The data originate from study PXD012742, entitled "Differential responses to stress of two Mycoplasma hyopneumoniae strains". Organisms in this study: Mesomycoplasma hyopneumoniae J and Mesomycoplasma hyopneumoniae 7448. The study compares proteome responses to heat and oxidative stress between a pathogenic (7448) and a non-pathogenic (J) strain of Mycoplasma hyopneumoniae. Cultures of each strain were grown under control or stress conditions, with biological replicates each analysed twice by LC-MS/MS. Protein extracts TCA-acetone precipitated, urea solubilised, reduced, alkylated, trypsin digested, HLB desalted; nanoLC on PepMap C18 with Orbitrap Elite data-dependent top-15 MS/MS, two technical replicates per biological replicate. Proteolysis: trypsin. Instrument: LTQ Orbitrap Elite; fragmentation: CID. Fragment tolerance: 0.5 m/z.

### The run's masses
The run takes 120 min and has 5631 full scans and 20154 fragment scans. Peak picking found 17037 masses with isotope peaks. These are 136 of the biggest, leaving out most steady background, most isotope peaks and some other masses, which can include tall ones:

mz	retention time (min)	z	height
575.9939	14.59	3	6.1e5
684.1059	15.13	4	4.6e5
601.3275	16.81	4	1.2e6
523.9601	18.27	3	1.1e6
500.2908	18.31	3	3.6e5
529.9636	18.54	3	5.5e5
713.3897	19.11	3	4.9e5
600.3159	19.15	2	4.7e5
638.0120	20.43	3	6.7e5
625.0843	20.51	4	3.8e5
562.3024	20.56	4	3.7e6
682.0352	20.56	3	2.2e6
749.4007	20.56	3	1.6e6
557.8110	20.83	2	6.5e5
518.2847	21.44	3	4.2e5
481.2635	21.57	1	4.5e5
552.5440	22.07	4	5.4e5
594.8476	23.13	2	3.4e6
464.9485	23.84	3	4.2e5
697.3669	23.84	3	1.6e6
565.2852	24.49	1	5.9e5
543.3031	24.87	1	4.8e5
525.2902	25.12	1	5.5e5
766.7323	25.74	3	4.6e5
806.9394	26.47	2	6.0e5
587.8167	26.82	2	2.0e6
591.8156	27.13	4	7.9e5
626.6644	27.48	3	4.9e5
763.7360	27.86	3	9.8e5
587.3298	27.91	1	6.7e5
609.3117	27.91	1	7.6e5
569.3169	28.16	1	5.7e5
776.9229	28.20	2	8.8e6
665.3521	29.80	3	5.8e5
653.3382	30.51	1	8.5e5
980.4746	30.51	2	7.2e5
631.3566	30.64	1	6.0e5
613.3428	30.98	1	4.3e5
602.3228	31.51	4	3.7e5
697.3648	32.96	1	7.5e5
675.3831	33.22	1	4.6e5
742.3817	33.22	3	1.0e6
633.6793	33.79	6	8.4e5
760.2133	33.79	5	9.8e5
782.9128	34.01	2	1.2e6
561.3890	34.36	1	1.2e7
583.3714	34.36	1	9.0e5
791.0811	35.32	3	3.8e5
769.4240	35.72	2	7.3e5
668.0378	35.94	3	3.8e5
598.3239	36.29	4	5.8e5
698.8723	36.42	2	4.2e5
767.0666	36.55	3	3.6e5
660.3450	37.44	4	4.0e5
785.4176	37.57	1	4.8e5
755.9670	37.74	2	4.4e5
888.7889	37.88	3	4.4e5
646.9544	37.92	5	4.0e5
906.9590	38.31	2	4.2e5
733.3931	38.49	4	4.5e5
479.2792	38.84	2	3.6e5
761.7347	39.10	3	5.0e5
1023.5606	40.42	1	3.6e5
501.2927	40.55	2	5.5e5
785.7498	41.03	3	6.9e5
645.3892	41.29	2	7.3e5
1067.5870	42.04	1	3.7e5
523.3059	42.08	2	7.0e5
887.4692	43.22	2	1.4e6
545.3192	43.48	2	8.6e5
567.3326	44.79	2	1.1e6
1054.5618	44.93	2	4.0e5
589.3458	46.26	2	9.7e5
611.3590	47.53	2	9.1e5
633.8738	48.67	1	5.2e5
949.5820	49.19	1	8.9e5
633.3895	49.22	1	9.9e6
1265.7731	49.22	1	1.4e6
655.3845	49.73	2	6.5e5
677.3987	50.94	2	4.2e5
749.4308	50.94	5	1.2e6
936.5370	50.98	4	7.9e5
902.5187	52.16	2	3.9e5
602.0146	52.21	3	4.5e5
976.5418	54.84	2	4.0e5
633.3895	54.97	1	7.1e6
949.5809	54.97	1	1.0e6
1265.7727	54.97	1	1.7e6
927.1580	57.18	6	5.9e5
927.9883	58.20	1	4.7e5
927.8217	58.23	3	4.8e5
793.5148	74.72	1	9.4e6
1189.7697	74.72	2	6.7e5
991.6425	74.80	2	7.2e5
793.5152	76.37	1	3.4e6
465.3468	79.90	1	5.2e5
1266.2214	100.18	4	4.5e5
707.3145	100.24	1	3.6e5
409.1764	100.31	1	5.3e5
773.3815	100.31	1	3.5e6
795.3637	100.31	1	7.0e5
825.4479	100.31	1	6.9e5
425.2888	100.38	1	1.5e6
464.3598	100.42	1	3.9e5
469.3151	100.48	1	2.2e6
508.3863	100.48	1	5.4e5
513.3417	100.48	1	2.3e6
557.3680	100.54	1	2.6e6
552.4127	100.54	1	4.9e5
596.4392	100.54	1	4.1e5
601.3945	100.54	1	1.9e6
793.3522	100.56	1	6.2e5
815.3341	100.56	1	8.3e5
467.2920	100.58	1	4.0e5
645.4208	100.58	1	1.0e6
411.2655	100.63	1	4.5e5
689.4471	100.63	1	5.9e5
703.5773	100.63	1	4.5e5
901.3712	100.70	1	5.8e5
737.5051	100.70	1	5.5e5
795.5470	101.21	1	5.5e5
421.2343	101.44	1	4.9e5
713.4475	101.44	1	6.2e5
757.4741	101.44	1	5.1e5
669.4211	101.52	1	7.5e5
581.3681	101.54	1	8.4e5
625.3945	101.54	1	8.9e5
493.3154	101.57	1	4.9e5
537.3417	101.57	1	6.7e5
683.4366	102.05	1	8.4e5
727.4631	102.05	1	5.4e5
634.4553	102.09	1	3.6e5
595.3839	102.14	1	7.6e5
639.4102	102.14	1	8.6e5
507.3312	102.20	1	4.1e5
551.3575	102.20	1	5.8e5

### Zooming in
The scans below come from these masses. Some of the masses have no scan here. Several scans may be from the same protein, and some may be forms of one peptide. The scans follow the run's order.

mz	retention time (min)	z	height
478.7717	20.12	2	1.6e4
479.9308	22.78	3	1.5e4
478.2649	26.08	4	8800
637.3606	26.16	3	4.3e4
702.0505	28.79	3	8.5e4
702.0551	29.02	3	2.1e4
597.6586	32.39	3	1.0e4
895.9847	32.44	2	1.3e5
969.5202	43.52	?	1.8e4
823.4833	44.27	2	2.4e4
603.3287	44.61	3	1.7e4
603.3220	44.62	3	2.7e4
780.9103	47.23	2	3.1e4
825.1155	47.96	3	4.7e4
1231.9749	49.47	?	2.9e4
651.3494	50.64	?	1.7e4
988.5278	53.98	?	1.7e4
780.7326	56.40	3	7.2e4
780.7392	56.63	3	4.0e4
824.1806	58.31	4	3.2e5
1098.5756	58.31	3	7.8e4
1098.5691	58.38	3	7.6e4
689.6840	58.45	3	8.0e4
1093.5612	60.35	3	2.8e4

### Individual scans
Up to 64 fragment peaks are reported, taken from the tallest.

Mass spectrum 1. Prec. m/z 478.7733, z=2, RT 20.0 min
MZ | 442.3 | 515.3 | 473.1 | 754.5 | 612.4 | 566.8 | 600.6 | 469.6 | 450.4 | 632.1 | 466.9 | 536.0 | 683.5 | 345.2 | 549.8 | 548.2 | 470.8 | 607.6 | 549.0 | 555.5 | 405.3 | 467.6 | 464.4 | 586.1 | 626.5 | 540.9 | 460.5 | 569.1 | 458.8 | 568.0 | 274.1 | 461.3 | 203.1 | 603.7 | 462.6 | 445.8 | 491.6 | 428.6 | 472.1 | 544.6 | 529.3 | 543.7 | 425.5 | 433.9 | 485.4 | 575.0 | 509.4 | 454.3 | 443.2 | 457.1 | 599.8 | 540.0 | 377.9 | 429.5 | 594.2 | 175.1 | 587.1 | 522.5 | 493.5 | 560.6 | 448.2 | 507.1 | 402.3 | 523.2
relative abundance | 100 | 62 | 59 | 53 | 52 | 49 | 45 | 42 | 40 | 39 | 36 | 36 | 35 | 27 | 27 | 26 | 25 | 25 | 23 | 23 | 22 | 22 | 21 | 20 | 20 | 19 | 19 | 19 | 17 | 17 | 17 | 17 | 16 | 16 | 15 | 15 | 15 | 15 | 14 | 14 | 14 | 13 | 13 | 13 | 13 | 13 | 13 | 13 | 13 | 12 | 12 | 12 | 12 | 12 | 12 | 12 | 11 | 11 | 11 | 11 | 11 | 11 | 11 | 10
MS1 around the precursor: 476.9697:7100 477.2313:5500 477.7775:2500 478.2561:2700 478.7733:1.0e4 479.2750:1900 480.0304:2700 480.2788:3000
Possible identities: {"AMAAGIPGIR": "99%"}
Protein: Pyruvate dehydrogenase E1 component subunit alpha (pdhA, Q4A8P9)
Labelled peaks: 442.3 (y4), 515.3 (b6), 754.5 (y8), 612.4 (y6), 469.6 (p-H2O²⁺), 683.5 (y7), 345.2 (b4 or y3), 555.5 (y5), 274.1 (b3), 203.1 (b2), 443.2 (y4 iso1), 377.9 (y8²⁺), 175.1 (a2 or y1), 402.3 (b5)

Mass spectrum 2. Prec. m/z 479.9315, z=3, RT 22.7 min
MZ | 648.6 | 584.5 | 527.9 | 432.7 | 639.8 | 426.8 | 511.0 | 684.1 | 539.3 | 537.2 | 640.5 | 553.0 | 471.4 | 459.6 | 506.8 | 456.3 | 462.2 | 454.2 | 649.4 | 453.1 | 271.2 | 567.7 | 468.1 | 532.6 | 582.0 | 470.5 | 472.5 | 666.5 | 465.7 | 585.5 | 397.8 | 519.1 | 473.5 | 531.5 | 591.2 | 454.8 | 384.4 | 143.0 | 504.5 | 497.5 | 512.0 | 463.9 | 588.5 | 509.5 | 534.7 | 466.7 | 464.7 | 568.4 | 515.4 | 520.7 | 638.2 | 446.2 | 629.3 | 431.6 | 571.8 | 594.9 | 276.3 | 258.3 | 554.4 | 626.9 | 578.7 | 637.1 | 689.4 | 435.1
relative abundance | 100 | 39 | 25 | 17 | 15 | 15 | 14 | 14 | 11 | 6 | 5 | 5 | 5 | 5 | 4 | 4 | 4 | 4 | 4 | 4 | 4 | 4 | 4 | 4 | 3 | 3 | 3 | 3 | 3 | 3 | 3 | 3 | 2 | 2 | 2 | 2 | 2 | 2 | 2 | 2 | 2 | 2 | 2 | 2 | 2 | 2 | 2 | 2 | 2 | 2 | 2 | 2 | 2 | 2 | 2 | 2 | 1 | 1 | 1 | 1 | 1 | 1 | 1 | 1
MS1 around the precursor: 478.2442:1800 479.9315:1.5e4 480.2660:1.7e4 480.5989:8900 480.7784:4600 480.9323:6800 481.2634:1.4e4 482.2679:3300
Possible identities: {"AAQIFLKFNEEK": "99%"}
Protein: tRNA N6-adenosine threonylcarbamoyltransferase (tsaD, Q4A792)
Labelled peaks: 648.6 (y10²⁺), 584.5 (y9²⁺), 527.9 (y8²⁺), 432.7 (y10³⁺), 639.8 (y10-NH3²⁺ or y10-H2O²⁺), 426.8 (y10-H2O³⁺), 684.1 (y11²⁺), 271.2 (b3), 582.0 (b10²⁺), 666.5 (y5), 397.8 (y6²⁺), 531.5 (b5), 384.4 (b4)

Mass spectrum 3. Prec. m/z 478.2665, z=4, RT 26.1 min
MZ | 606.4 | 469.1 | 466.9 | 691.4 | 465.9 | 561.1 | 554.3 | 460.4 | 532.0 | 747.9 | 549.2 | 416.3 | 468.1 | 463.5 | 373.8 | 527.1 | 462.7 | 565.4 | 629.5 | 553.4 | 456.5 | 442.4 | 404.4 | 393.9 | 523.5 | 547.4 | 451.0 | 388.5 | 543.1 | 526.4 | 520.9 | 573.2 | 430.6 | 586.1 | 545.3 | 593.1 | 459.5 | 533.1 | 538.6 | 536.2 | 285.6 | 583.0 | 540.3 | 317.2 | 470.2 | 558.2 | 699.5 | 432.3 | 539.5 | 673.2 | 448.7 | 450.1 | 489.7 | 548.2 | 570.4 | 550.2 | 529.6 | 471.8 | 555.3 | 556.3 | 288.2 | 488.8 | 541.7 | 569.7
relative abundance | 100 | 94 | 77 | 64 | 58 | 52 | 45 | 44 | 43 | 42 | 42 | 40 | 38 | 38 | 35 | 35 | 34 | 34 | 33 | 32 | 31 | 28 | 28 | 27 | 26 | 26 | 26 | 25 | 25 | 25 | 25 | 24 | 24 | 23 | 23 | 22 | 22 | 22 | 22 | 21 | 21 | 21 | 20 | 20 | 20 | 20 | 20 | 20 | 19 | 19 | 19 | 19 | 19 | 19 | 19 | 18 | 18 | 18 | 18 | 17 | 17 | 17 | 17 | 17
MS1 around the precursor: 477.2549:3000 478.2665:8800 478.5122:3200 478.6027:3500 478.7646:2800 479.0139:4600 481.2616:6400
Possible identities: {"SEKPSGIFEKDYIVLGK": "99%"}
Protein: Lipoprotein (MHP7448_0367, Q4A801)
Labelled peaks: 606.4 (y10²⁺), 691.4 (y12²⁺ or b12²⁺), 747.9 (b13²⁺), 416.3 (y4), 442.4 (b4 or y11³⁺), 317.2 (y3), 699.5 (b7)

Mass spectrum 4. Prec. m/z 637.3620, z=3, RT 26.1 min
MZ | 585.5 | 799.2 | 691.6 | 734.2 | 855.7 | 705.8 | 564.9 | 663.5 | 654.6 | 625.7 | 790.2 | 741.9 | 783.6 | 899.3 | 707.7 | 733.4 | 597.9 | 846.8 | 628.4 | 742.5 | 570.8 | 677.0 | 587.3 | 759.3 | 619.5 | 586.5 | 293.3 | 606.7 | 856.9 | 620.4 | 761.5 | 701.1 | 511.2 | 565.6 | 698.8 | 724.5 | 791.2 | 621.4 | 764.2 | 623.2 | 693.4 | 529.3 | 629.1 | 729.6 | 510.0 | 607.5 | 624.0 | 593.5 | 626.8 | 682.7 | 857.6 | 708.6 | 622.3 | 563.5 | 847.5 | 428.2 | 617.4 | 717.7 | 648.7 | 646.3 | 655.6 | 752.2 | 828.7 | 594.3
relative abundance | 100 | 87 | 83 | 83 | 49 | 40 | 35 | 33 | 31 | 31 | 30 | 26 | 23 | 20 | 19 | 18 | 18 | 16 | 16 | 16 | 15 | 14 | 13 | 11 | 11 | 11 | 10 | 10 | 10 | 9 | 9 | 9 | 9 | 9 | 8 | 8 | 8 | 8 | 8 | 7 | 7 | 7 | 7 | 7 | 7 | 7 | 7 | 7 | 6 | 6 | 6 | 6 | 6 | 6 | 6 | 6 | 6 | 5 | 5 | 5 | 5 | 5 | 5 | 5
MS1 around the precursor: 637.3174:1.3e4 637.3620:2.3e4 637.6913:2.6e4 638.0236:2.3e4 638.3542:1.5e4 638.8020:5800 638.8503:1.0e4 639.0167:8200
Possible identities: {"SEKPSGIFEKDYIVLGK": "70%"}
Protein: Lipoprotein (MHP7448_0367, Q4A801), if the peptide is right
Labelled peaks: 691.6 (y12²⁺ or b12²⁺), 783.6 (y14²⁺), 606.7 (y10²⁺), 511.2 (b5-H2O or y5-H2O), 565.6 (y15³⁺), 847.5 (y15²⁺)

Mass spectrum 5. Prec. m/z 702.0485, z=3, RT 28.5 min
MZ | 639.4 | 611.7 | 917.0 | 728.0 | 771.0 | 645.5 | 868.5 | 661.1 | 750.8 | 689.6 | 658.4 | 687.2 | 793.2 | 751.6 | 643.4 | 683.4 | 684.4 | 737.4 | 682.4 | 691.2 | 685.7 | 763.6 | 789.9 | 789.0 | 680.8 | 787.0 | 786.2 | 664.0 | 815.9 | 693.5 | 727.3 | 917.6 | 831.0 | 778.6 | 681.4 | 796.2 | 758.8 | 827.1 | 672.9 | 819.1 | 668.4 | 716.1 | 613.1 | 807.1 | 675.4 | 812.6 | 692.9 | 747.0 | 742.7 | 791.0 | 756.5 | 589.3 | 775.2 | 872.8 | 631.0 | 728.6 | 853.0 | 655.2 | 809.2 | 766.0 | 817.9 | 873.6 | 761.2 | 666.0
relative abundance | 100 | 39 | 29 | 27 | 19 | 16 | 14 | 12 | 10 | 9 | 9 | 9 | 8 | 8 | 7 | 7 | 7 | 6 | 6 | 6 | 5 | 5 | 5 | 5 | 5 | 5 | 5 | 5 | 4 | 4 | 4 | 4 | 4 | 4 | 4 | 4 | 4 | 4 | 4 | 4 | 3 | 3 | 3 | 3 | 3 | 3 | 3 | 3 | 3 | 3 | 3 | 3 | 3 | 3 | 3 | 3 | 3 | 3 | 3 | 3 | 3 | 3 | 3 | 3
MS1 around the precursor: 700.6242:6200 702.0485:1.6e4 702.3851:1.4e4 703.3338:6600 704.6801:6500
Possible identities: {"IGTPYVENASVTGIIEKQGK": "90%"}
Protein: Large ribosomal subunit protein bL21 (rplU, Q4A8N3)
Labelled peaks: 611.7 (y17³⁺), 917.0 (y17²⁺), 645.5 (b13²⁺ or y18³⁺), 868.5 (y16²⁺), 589.3 (y5)

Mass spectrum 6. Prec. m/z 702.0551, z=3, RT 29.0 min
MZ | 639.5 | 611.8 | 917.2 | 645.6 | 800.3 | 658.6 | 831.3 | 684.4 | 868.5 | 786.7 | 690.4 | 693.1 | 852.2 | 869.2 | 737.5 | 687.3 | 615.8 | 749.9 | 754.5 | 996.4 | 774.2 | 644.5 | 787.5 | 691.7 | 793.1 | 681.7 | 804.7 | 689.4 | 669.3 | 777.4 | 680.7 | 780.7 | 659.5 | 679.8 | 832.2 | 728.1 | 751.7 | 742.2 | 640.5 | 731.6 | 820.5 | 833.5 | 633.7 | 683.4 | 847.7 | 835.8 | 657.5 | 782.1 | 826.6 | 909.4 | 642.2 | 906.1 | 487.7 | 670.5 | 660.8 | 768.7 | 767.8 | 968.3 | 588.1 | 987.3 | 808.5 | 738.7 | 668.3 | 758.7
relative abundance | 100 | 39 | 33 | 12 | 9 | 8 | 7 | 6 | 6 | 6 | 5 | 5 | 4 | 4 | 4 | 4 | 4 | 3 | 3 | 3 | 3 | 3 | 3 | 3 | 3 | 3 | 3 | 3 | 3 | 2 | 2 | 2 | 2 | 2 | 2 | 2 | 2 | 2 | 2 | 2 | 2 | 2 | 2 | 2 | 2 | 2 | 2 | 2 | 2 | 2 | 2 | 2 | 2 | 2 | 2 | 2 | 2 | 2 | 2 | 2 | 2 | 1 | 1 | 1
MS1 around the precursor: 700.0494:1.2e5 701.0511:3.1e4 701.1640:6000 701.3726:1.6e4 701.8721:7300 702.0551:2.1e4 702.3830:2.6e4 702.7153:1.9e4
Possible identities: {"IGTPYVENASVTGIIEKQGK": "90%"}
Protein: Large ribosomal subunit protein bL21 (rplU, Q4A8N3)
Labelled peaks: 639.5 (y18-H2O³⁺), 611.8 (y17³⁺), 917.2 (y17²⁺), 645.6 (b13²⁺ or y18³⁺)

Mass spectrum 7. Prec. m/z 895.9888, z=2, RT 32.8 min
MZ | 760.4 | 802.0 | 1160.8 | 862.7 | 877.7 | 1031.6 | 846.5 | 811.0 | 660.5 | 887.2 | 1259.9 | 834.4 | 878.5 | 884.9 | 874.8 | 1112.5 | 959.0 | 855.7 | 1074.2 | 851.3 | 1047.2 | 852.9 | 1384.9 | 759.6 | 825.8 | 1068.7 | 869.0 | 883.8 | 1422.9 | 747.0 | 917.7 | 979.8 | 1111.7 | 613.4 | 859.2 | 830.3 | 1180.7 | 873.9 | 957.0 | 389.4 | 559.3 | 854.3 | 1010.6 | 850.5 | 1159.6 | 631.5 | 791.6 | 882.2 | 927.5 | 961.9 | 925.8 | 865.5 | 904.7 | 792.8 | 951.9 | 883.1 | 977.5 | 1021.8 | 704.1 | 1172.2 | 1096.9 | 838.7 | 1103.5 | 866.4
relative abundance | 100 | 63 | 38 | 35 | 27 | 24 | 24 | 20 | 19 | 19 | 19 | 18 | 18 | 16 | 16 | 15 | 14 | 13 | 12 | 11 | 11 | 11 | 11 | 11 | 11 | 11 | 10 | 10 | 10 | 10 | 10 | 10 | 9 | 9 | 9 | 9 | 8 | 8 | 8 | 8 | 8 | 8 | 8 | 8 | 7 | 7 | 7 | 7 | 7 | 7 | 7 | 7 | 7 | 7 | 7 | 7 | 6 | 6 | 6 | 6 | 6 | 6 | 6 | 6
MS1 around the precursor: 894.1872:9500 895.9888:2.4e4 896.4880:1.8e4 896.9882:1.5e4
Possible identities: {"IGTPYVENASVTGIIEK": "99%"}
Protein: Large ribosomal subunit protein bL21 (rplU, Q4A8N3)
Labelled peaks: 760.4 (b7), 802.0 (y15-H2O²⁺), 1160.8 (y11), 1031.6 (y10), 846.5 (y8), 811.0 (y15²⁺), 660.5 (y6), 887.2 (p-H2O²⁺), 1259.9 (y12), 1384.9 (b14-H2O), 759.6 (y7), 1422.9 (y13), 917.7 (y9), 613.4 (b6-H2O), 389.4 (y3), 559.3 (y5), 631.5 (b6), 927.5 (b9-H2O)

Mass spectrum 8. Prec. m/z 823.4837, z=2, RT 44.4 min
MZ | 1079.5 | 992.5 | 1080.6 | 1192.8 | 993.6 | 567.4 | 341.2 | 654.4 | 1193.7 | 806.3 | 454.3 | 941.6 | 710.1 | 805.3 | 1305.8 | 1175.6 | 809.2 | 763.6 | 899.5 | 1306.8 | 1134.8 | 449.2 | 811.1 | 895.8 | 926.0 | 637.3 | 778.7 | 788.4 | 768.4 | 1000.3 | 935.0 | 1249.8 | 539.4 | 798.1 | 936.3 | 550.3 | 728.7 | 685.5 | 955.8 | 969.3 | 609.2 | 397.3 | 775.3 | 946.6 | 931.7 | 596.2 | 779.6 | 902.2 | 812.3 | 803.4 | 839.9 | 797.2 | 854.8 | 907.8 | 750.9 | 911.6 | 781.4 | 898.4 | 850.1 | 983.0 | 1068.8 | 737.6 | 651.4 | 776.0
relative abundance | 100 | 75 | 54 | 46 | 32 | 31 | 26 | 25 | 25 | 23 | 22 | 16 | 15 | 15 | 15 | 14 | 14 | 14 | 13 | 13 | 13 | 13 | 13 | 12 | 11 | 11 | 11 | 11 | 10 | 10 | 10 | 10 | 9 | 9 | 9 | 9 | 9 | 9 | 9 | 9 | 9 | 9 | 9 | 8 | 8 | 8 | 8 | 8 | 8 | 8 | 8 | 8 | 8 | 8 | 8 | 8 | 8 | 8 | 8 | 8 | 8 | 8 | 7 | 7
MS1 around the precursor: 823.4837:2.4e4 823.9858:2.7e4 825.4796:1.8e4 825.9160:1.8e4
Possible identities: {"NLLLISPSANLIYSK": "99%"}
Protein: Uncharacterized protein (MHP7448_0675, Q4A752)
Labelled peaks: 1079.5 (y10), 992.5 (y9), 1080.6 (y10 iso1), 1192.8 (y11), 993.6 (y9 iso1), 567.4 (b5), 341.2 (b3), 654.4 (b6), 1193.7 (y11 iso1), 454.3 (b4), 710.1 (y13²⁺), 1305.8 (y12), 1175.6 (y11-NH3), 1306.8 (y12 iso1), 637.3 (b6-NH3), 1249.8 (b12), 539.4 (a5), 550.3 (b5-NH3), 397.3 (y3), 737.6 (y6)

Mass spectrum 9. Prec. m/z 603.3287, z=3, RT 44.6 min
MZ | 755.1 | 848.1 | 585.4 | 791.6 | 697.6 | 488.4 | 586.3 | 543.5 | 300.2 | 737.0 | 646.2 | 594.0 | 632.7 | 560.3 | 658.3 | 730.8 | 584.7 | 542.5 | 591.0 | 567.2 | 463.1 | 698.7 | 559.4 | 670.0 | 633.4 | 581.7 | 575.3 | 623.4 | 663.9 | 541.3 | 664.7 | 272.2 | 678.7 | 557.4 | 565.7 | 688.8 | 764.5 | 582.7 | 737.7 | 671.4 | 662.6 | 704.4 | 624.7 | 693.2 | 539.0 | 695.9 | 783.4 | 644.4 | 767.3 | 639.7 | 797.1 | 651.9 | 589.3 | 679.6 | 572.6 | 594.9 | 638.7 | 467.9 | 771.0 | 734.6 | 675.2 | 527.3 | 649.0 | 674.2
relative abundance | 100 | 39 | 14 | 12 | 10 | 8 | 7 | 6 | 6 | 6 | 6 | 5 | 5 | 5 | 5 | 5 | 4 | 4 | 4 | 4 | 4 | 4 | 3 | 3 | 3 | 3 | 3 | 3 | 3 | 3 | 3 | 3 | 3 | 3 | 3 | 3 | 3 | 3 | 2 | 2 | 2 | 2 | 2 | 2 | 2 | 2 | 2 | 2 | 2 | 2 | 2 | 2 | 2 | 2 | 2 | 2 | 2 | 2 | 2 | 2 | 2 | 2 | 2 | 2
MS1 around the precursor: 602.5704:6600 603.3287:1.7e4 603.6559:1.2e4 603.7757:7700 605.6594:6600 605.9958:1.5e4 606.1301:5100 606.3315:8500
Possible identities: {"IWDEALAIVKETYEK": "75%"}
Protein: Pyruvate dehydrogenase E1 component subunit alpha (pdhA, Q4A8P9), if the peptide is right
Labelled peaks: 755.1 (y13²⁺), 848.1 (y14²⁺), 697.6 (y12²⁺), 300.2 (b2), 272.2 (a2)

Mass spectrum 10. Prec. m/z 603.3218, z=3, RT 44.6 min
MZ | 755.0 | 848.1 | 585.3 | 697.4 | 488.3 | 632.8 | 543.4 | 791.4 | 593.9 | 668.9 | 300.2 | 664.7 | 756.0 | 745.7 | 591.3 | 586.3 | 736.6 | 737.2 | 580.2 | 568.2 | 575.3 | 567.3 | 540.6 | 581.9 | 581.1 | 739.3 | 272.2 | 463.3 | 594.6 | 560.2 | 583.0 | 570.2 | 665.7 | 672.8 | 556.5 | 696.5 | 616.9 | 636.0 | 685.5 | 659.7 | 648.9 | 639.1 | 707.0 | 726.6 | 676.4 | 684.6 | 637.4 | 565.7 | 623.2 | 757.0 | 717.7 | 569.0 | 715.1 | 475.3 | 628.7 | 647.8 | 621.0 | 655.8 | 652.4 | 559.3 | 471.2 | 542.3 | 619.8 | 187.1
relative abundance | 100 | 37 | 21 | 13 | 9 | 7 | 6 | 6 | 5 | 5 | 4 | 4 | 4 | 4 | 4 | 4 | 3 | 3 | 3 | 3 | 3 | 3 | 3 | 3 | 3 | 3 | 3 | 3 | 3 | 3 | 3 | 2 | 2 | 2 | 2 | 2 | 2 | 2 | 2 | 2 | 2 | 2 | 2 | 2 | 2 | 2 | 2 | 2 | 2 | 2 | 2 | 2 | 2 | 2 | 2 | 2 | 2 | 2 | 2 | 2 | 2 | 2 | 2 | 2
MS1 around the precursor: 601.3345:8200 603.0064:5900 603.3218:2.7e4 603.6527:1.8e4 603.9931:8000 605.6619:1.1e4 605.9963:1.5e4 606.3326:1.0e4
Possible identities: {"IWDEALAIVKETYEK": "99%"}
Protein: Pyruvate dehydrogenase E1 component subunit alpha (pdhA, Q4A8P9)
Labelled peaks: 755.0 (y13²⁺), 848.1 (y14²⁺), 697.4 (y12²⁺), 300.2 (b2), 272.2 (a2)

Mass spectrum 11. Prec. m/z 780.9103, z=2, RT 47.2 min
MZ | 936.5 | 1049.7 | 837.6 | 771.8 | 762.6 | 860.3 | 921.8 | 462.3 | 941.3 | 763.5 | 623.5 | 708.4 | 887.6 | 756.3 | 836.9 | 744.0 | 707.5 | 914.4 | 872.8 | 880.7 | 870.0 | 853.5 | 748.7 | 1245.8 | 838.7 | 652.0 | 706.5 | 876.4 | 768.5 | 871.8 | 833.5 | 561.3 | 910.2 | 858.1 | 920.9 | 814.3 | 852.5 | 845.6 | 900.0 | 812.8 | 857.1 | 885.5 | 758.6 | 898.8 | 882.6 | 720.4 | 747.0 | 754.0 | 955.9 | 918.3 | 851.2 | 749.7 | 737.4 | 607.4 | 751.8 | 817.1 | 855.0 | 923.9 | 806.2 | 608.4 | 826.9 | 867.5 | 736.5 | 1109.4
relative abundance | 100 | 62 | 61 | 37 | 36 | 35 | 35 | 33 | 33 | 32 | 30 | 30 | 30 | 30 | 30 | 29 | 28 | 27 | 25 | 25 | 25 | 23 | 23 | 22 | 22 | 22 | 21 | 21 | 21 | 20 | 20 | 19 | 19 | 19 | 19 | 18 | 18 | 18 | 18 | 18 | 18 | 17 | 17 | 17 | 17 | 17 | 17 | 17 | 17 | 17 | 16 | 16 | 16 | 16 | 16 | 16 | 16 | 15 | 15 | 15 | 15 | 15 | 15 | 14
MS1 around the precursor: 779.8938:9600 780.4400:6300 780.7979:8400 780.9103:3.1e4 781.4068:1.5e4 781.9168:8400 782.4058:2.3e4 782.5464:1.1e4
Possible identities: {"SGNGPVLVEFVTWR": "99%"}
Protein: Pyruvate dehydrogenase E1 component subunit alpha (pdhA, Q4A8P9)
Labelled peaks: 936.5 (y7), 1049.7 (y8), 837.6 (y6), 771.8 (p-H2O²⁺), 462.3 (y3), 623.5 (y10²⁺), 708.4 (y5), 707.5 (b8-NH3), 853.5 (b9), 1245.8 (y10), 838.7 (y6 iso1), 652.0 (y11²⁺), 561.3 (y4), 737.4 (y13²⁺), 607.4 (b7-H2O)

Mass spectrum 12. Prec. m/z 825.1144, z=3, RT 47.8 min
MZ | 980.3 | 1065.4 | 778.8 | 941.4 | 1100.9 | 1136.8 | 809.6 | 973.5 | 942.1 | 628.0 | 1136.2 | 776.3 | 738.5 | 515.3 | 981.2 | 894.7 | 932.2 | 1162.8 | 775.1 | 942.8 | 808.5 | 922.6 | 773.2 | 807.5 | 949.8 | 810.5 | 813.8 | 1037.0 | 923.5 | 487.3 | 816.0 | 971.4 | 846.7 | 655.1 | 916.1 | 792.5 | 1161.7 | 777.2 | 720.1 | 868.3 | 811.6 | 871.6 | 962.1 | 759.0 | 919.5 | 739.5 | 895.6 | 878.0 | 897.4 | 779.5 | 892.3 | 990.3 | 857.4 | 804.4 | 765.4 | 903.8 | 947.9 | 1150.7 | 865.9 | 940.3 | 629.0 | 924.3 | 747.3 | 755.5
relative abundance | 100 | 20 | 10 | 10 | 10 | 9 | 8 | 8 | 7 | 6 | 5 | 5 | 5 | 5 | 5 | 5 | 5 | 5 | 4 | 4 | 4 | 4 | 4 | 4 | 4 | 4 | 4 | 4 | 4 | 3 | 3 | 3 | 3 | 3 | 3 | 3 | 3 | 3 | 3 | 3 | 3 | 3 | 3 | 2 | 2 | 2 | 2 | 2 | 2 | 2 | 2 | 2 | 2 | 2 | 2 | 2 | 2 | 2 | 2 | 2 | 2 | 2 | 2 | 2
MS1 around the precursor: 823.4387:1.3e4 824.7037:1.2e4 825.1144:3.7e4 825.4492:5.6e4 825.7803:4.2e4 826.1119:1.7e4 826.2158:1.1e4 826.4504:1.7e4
Possible identities: {"AMAAGIPGIRVDGNDLLASYEVIK": "90%"}
Protein: Pyruvate dehydrogenase E1 component subunit alpha (pdhA, Q4A8P9)
Labelled peaks: 980.3 (y18²⁺), 1065.4 (y20²⁺), 1100.9 (y21²⁺), 809.6 (y7), 738.5 (y6), 515.3 (b6), 810.5 (y7 iso1), 739.5 (y6 iso1), 1150.7 (y10)

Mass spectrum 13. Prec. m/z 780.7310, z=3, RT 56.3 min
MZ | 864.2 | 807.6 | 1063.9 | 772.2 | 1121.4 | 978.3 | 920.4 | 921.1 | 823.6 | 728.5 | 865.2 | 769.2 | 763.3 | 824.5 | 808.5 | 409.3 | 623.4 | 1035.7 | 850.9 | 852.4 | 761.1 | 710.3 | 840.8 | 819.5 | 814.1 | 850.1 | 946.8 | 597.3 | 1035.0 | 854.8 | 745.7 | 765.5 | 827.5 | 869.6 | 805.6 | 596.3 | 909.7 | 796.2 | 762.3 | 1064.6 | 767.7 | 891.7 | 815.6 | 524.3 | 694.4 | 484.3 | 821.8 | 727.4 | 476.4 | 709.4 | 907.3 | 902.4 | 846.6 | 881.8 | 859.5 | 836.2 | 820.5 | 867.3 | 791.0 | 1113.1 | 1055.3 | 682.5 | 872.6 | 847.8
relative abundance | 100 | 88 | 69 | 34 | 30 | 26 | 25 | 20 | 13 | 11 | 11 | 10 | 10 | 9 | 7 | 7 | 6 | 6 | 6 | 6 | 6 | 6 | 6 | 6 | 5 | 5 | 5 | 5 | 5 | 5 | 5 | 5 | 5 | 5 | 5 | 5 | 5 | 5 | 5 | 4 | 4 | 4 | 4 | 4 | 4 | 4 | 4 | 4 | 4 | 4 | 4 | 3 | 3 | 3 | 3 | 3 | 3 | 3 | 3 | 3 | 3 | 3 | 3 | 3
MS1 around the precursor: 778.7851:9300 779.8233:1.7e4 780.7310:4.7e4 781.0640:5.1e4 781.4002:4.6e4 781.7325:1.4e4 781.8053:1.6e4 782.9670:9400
Possible identities: {"VDGNDLLASYEVIKEAVDYAR": "99%"}
Protein: Pyruvate dehydrogenase E1 component subunit alpha (pdhA, Q4A8P9)
Labelled peaks: 864.2 (y15²⁺), 807.6 (y14²⁺), 1063.9 (y19²⁺), 772.2 (y13²⁺), 1121.4 (y20²⁺), 978.3 (y17²⁺), 920.4 (y16²⁺), 823.6 (y7), 728.5 (y12²⁺), 763.3 (y13-H2O²⁺ or y13-NH3²⁺), 409.3 (y3), 623.4 (y5), 1064.6 (y9), 524.3 (y4), 694.4 (y6), 727.4 (b7)

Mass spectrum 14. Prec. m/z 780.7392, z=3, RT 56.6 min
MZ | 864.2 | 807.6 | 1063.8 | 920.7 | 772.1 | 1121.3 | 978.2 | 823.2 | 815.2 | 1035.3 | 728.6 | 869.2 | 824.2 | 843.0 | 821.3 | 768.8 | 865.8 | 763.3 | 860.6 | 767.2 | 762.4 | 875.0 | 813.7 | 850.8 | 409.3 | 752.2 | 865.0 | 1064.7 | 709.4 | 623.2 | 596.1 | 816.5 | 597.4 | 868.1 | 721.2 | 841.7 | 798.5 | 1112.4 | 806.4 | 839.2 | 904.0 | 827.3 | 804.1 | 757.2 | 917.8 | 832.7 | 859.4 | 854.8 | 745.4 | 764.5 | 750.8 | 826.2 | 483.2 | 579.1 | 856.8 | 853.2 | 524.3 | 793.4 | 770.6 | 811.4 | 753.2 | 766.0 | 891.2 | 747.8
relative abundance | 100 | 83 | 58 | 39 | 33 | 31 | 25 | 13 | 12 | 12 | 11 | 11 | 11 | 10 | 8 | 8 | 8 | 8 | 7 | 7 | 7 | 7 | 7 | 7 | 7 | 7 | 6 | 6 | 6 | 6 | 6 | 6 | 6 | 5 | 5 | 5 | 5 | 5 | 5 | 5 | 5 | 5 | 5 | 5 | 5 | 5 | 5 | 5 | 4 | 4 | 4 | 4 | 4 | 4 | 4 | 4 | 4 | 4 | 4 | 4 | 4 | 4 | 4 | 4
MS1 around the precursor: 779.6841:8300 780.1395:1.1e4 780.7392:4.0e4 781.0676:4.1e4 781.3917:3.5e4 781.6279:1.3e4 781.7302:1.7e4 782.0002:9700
Same precursor as scan 13 and at about the same time. Recurring here: that scan's y12²⁺, y13²⁺, y14²⁺, y15²⁺, y16²⁺, y17²⁺, y19²⁺ and y20²⁺.
Possible identities: {"VDGNDLLASYEVIKEAVDYAR": "99%"}
Protein: Pyruvate dehydrogenase E1 component subunit alpha (pdhA, Q4A8P9)
Labelled peaks: 864.2 (y15²⁺), 807.6 (y14²⁺), 1063.8 (y19²⁺), 920.7 (y16²⁺), 772.1 (y13²⁺), 1121.3 (y20²⁺), 978.2 (y17²⁺), 823.2 (y7), 815.2 (b15-H2O²⁺), 1035.3 (y18²⁺), 728.6 (y12²⁺), 409.3 (y3), 623.2 (y5), 483.2 (b5-H2O), 524.3 (y4)

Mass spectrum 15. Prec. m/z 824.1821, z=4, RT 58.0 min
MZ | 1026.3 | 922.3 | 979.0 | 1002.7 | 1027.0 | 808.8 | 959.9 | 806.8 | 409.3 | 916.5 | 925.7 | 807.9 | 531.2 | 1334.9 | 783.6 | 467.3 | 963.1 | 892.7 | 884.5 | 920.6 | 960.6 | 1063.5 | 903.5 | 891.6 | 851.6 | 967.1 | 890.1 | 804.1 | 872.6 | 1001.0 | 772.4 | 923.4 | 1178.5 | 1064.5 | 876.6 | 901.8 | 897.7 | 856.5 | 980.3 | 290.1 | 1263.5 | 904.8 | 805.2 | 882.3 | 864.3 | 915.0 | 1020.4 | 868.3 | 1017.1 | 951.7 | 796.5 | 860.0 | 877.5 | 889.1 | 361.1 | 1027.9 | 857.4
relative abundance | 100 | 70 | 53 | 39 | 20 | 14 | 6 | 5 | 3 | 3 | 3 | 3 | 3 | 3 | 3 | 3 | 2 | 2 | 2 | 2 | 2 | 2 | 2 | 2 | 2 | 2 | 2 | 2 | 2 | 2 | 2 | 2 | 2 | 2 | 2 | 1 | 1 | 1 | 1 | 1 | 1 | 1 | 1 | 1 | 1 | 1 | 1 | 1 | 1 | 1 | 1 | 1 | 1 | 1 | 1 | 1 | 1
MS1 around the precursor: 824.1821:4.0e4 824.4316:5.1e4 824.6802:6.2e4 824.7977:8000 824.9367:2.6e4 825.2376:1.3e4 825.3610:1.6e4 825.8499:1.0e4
Possible identities: {"AM(ox)AAGIPGIRVDGNDLLASYEVIKEAVDYAR": "99%"}
Protein: Pyruvate dehydrogenase E1 component subunit alpha (pdhA, Q4A8P9)
Labelled peaks: 1026.3 (y29³⁺ or y18-H2O²⁺), 922.3 (y25³⁺), 1027.0 (y18-NH3²⁺), 409.3 (y3), 531.2 (b6)

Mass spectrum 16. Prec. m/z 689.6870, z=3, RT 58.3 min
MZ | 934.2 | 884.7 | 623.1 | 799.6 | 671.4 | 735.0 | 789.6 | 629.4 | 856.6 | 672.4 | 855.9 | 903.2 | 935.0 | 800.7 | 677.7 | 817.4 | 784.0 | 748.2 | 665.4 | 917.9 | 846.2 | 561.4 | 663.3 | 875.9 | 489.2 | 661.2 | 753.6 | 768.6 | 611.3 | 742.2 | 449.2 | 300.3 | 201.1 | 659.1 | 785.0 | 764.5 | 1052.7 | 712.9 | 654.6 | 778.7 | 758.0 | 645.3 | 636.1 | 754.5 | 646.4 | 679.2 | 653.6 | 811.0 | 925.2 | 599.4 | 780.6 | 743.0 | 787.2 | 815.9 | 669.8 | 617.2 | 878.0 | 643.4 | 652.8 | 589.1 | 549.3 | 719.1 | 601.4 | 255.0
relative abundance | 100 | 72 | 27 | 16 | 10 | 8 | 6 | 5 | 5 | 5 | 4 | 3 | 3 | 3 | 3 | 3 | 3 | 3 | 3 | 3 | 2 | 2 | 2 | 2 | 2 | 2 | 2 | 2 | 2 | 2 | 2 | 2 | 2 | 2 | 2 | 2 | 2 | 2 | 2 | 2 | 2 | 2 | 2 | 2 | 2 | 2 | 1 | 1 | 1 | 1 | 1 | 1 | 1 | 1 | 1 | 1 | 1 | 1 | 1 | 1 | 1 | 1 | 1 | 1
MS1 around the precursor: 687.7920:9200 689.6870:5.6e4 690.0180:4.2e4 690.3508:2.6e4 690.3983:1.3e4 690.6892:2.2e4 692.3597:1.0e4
Possible identities: {"SLVGLESTIDEIFDHTYK": "90%"}
Protein: Pyruvate dehydrogenase E1 component subunit alpha (pdhA, Q4A8P9)
Labelled peaks: 934.2 (y16²⁺), 884.7 (y15²⁺), 623.1 (y16³⁺), 799.6 (y13²⁺), 735.0 (y12²⁺), 629.4 (b12²⁺), 855.9 (y14²⁺), 663.3 (y5)

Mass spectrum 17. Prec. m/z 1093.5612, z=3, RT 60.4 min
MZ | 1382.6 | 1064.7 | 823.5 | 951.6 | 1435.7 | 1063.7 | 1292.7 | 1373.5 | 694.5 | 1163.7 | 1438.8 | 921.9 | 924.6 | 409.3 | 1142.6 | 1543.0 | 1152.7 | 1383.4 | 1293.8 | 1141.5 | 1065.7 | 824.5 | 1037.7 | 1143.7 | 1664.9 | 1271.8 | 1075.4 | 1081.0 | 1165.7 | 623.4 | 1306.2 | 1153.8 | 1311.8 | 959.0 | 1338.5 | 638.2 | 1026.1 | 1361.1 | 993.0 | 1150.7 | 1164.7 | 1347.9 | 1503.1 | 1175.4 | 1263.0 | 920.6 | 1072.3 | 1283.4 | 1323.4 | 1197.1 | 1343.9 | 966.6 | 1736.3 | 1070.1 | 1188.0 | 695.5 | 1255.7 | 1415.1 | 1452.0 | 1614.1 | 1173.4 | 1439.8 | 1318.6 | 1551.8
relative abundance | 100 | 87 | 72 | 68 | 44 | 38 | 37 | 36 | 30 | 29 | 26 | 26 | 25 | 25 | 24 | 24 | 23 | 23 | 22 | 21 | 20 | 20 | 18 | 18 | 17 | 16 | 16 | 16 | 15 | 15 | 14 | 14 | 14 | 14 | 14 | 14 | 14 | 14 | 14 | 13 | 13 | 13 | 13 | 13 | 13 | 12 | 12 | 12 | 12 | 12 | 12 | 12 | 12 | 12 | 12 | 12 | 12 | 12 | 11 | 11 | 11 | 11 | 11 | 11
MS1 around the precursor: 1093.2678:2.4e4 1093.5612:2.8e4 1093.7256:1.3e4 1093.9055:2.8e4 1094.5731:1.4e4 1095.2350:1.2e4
Compared with scan 14, the neutral mass is about 938.47 Da heavier. Recurring here: scan 14's y3, y5 and y7.
Possible identities: {"AMAAGIPGIRVDGN(deam)DLLASYEVIKEAVDYAR": "50%", "AMAAGIPGIRVDGNDLLASYEVIKEAVDYAR selected as M+1": "25%"}
Protein: Pyruvate dehydrogenase E1 component subunit alpha (pdhA, Q4A8P9), if the peptide is right
Labelled peaks, assuming the first: 1382.6 (y25²⁺), 1064.7 (y9), 823.5 (y7), 951.6 (y8), 1435.7 (b28²⁺), 1292.7 (y11), 694.5 (y6), 1163.7 (y10), 1438.8 (y12-NH3), 409.3 (y3), 1543.0 (y13), 1152.7 (b12), 1293.8 (y11 iso1), 1065.7 (y9 iso1), 824.5 (y7 iso1), 1037.7 (b11), 623.4 (y5), 1306.2 (y23²⁺), 1153.8 (b12 iso1), 920.6 (y16²⁺ or b10-H2O), 1070.1 (y30³⁺), 695.5 (y6 iso1), 1614.1 (y14)

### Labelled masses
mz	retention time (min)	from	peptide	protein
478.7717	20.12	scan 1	AMAAGIPGIR	pdhA
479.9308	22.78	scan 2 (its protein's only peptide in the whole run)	AAQIFLKFNEEK	tsaD (rests on one peptide)
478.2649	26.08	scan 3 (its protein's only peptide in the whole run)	SEKPSGIFEKDYIVLGK	Lipoprotein (Q4A801) (rests on one peptide)
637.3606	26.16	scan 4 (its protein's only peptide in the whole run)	SEKPSGIFEKDYIVLGK (uncertain)	Lipoprotein (Q4A801), if the peptide is right (rests on one peptide)
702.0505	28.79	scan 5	IGTPYVENASVTGIIEKQGK	rplU
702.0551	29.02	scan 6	IGTPYVENASVTGIIEKQGK	rplU
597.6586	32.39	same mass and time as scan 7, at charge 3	IGTPYVENASVTGIIEK	rplU
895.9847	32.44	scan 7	IGTPYVENASVTGIIEK	rplU
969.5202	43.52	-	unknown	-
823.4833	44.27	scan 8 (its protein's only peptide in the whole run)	NLLLISPSANLIYSK	Uncharacterized protein (Q4A752) (rests on one peptide)
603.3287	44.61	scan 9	IWDEALAIVKETYEK (uncertain)	pdhA, if the peptide is right
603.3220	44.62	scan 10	IWDEALAIVKETYEK	pdhA
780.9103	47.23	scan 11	SGNGPVLVEFVTWR	pdhA
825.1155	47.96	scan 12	AMAAGIPGIRVDGNDLLASYEVIK	pdhA
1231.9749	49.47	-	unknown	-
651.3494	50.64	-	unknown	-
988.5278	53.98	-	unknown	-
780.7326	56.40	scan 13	VDGNDLLASYEVIKEAVDYAR	pdhA
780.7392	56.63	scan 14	VDGNDLLASYEVIKEAVDYAR	pdhA
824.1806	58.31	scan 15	AM(ox)AAGIPGIRVDGNDLLASYEVIKEAVDYAR	pdhA
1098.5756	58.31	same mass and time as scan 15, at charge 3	AM(ox)AAGIPGIRVDGNDLLASYEVIKEAVDYAR	pdhA
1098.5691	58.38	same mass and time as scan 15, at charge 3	AM(ox)AAGIPGIRVDGNDLLASYEVIKEAVDYAR	pdhA
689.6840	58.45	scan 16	SLVGLESTIDEIFDHTYK	pdhA
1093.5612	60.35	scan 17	AMAAGIPGIRVDGN(deam)DLLASYEVIKEAVDYAR (uncertain)	pdhA, if the peptide is right

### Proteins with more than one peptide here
- Scans 1, 10, 11, 12, 13, 14, 15 and 16: 7 peptides of Pyruvate dehydrogenase E1 component subunit alpha (pdhA, Q4A8P9). These scans cover residues 228-272 and 321-353 of its 374 residues. Scans 9 and 17 may belong here too.
- Scans 5, 6 and 7: 2 peptides of Large ribosomal subunit protein bL21 (rplU, Q4A8N3). These scans cover residues 45-64 of its 99 residues.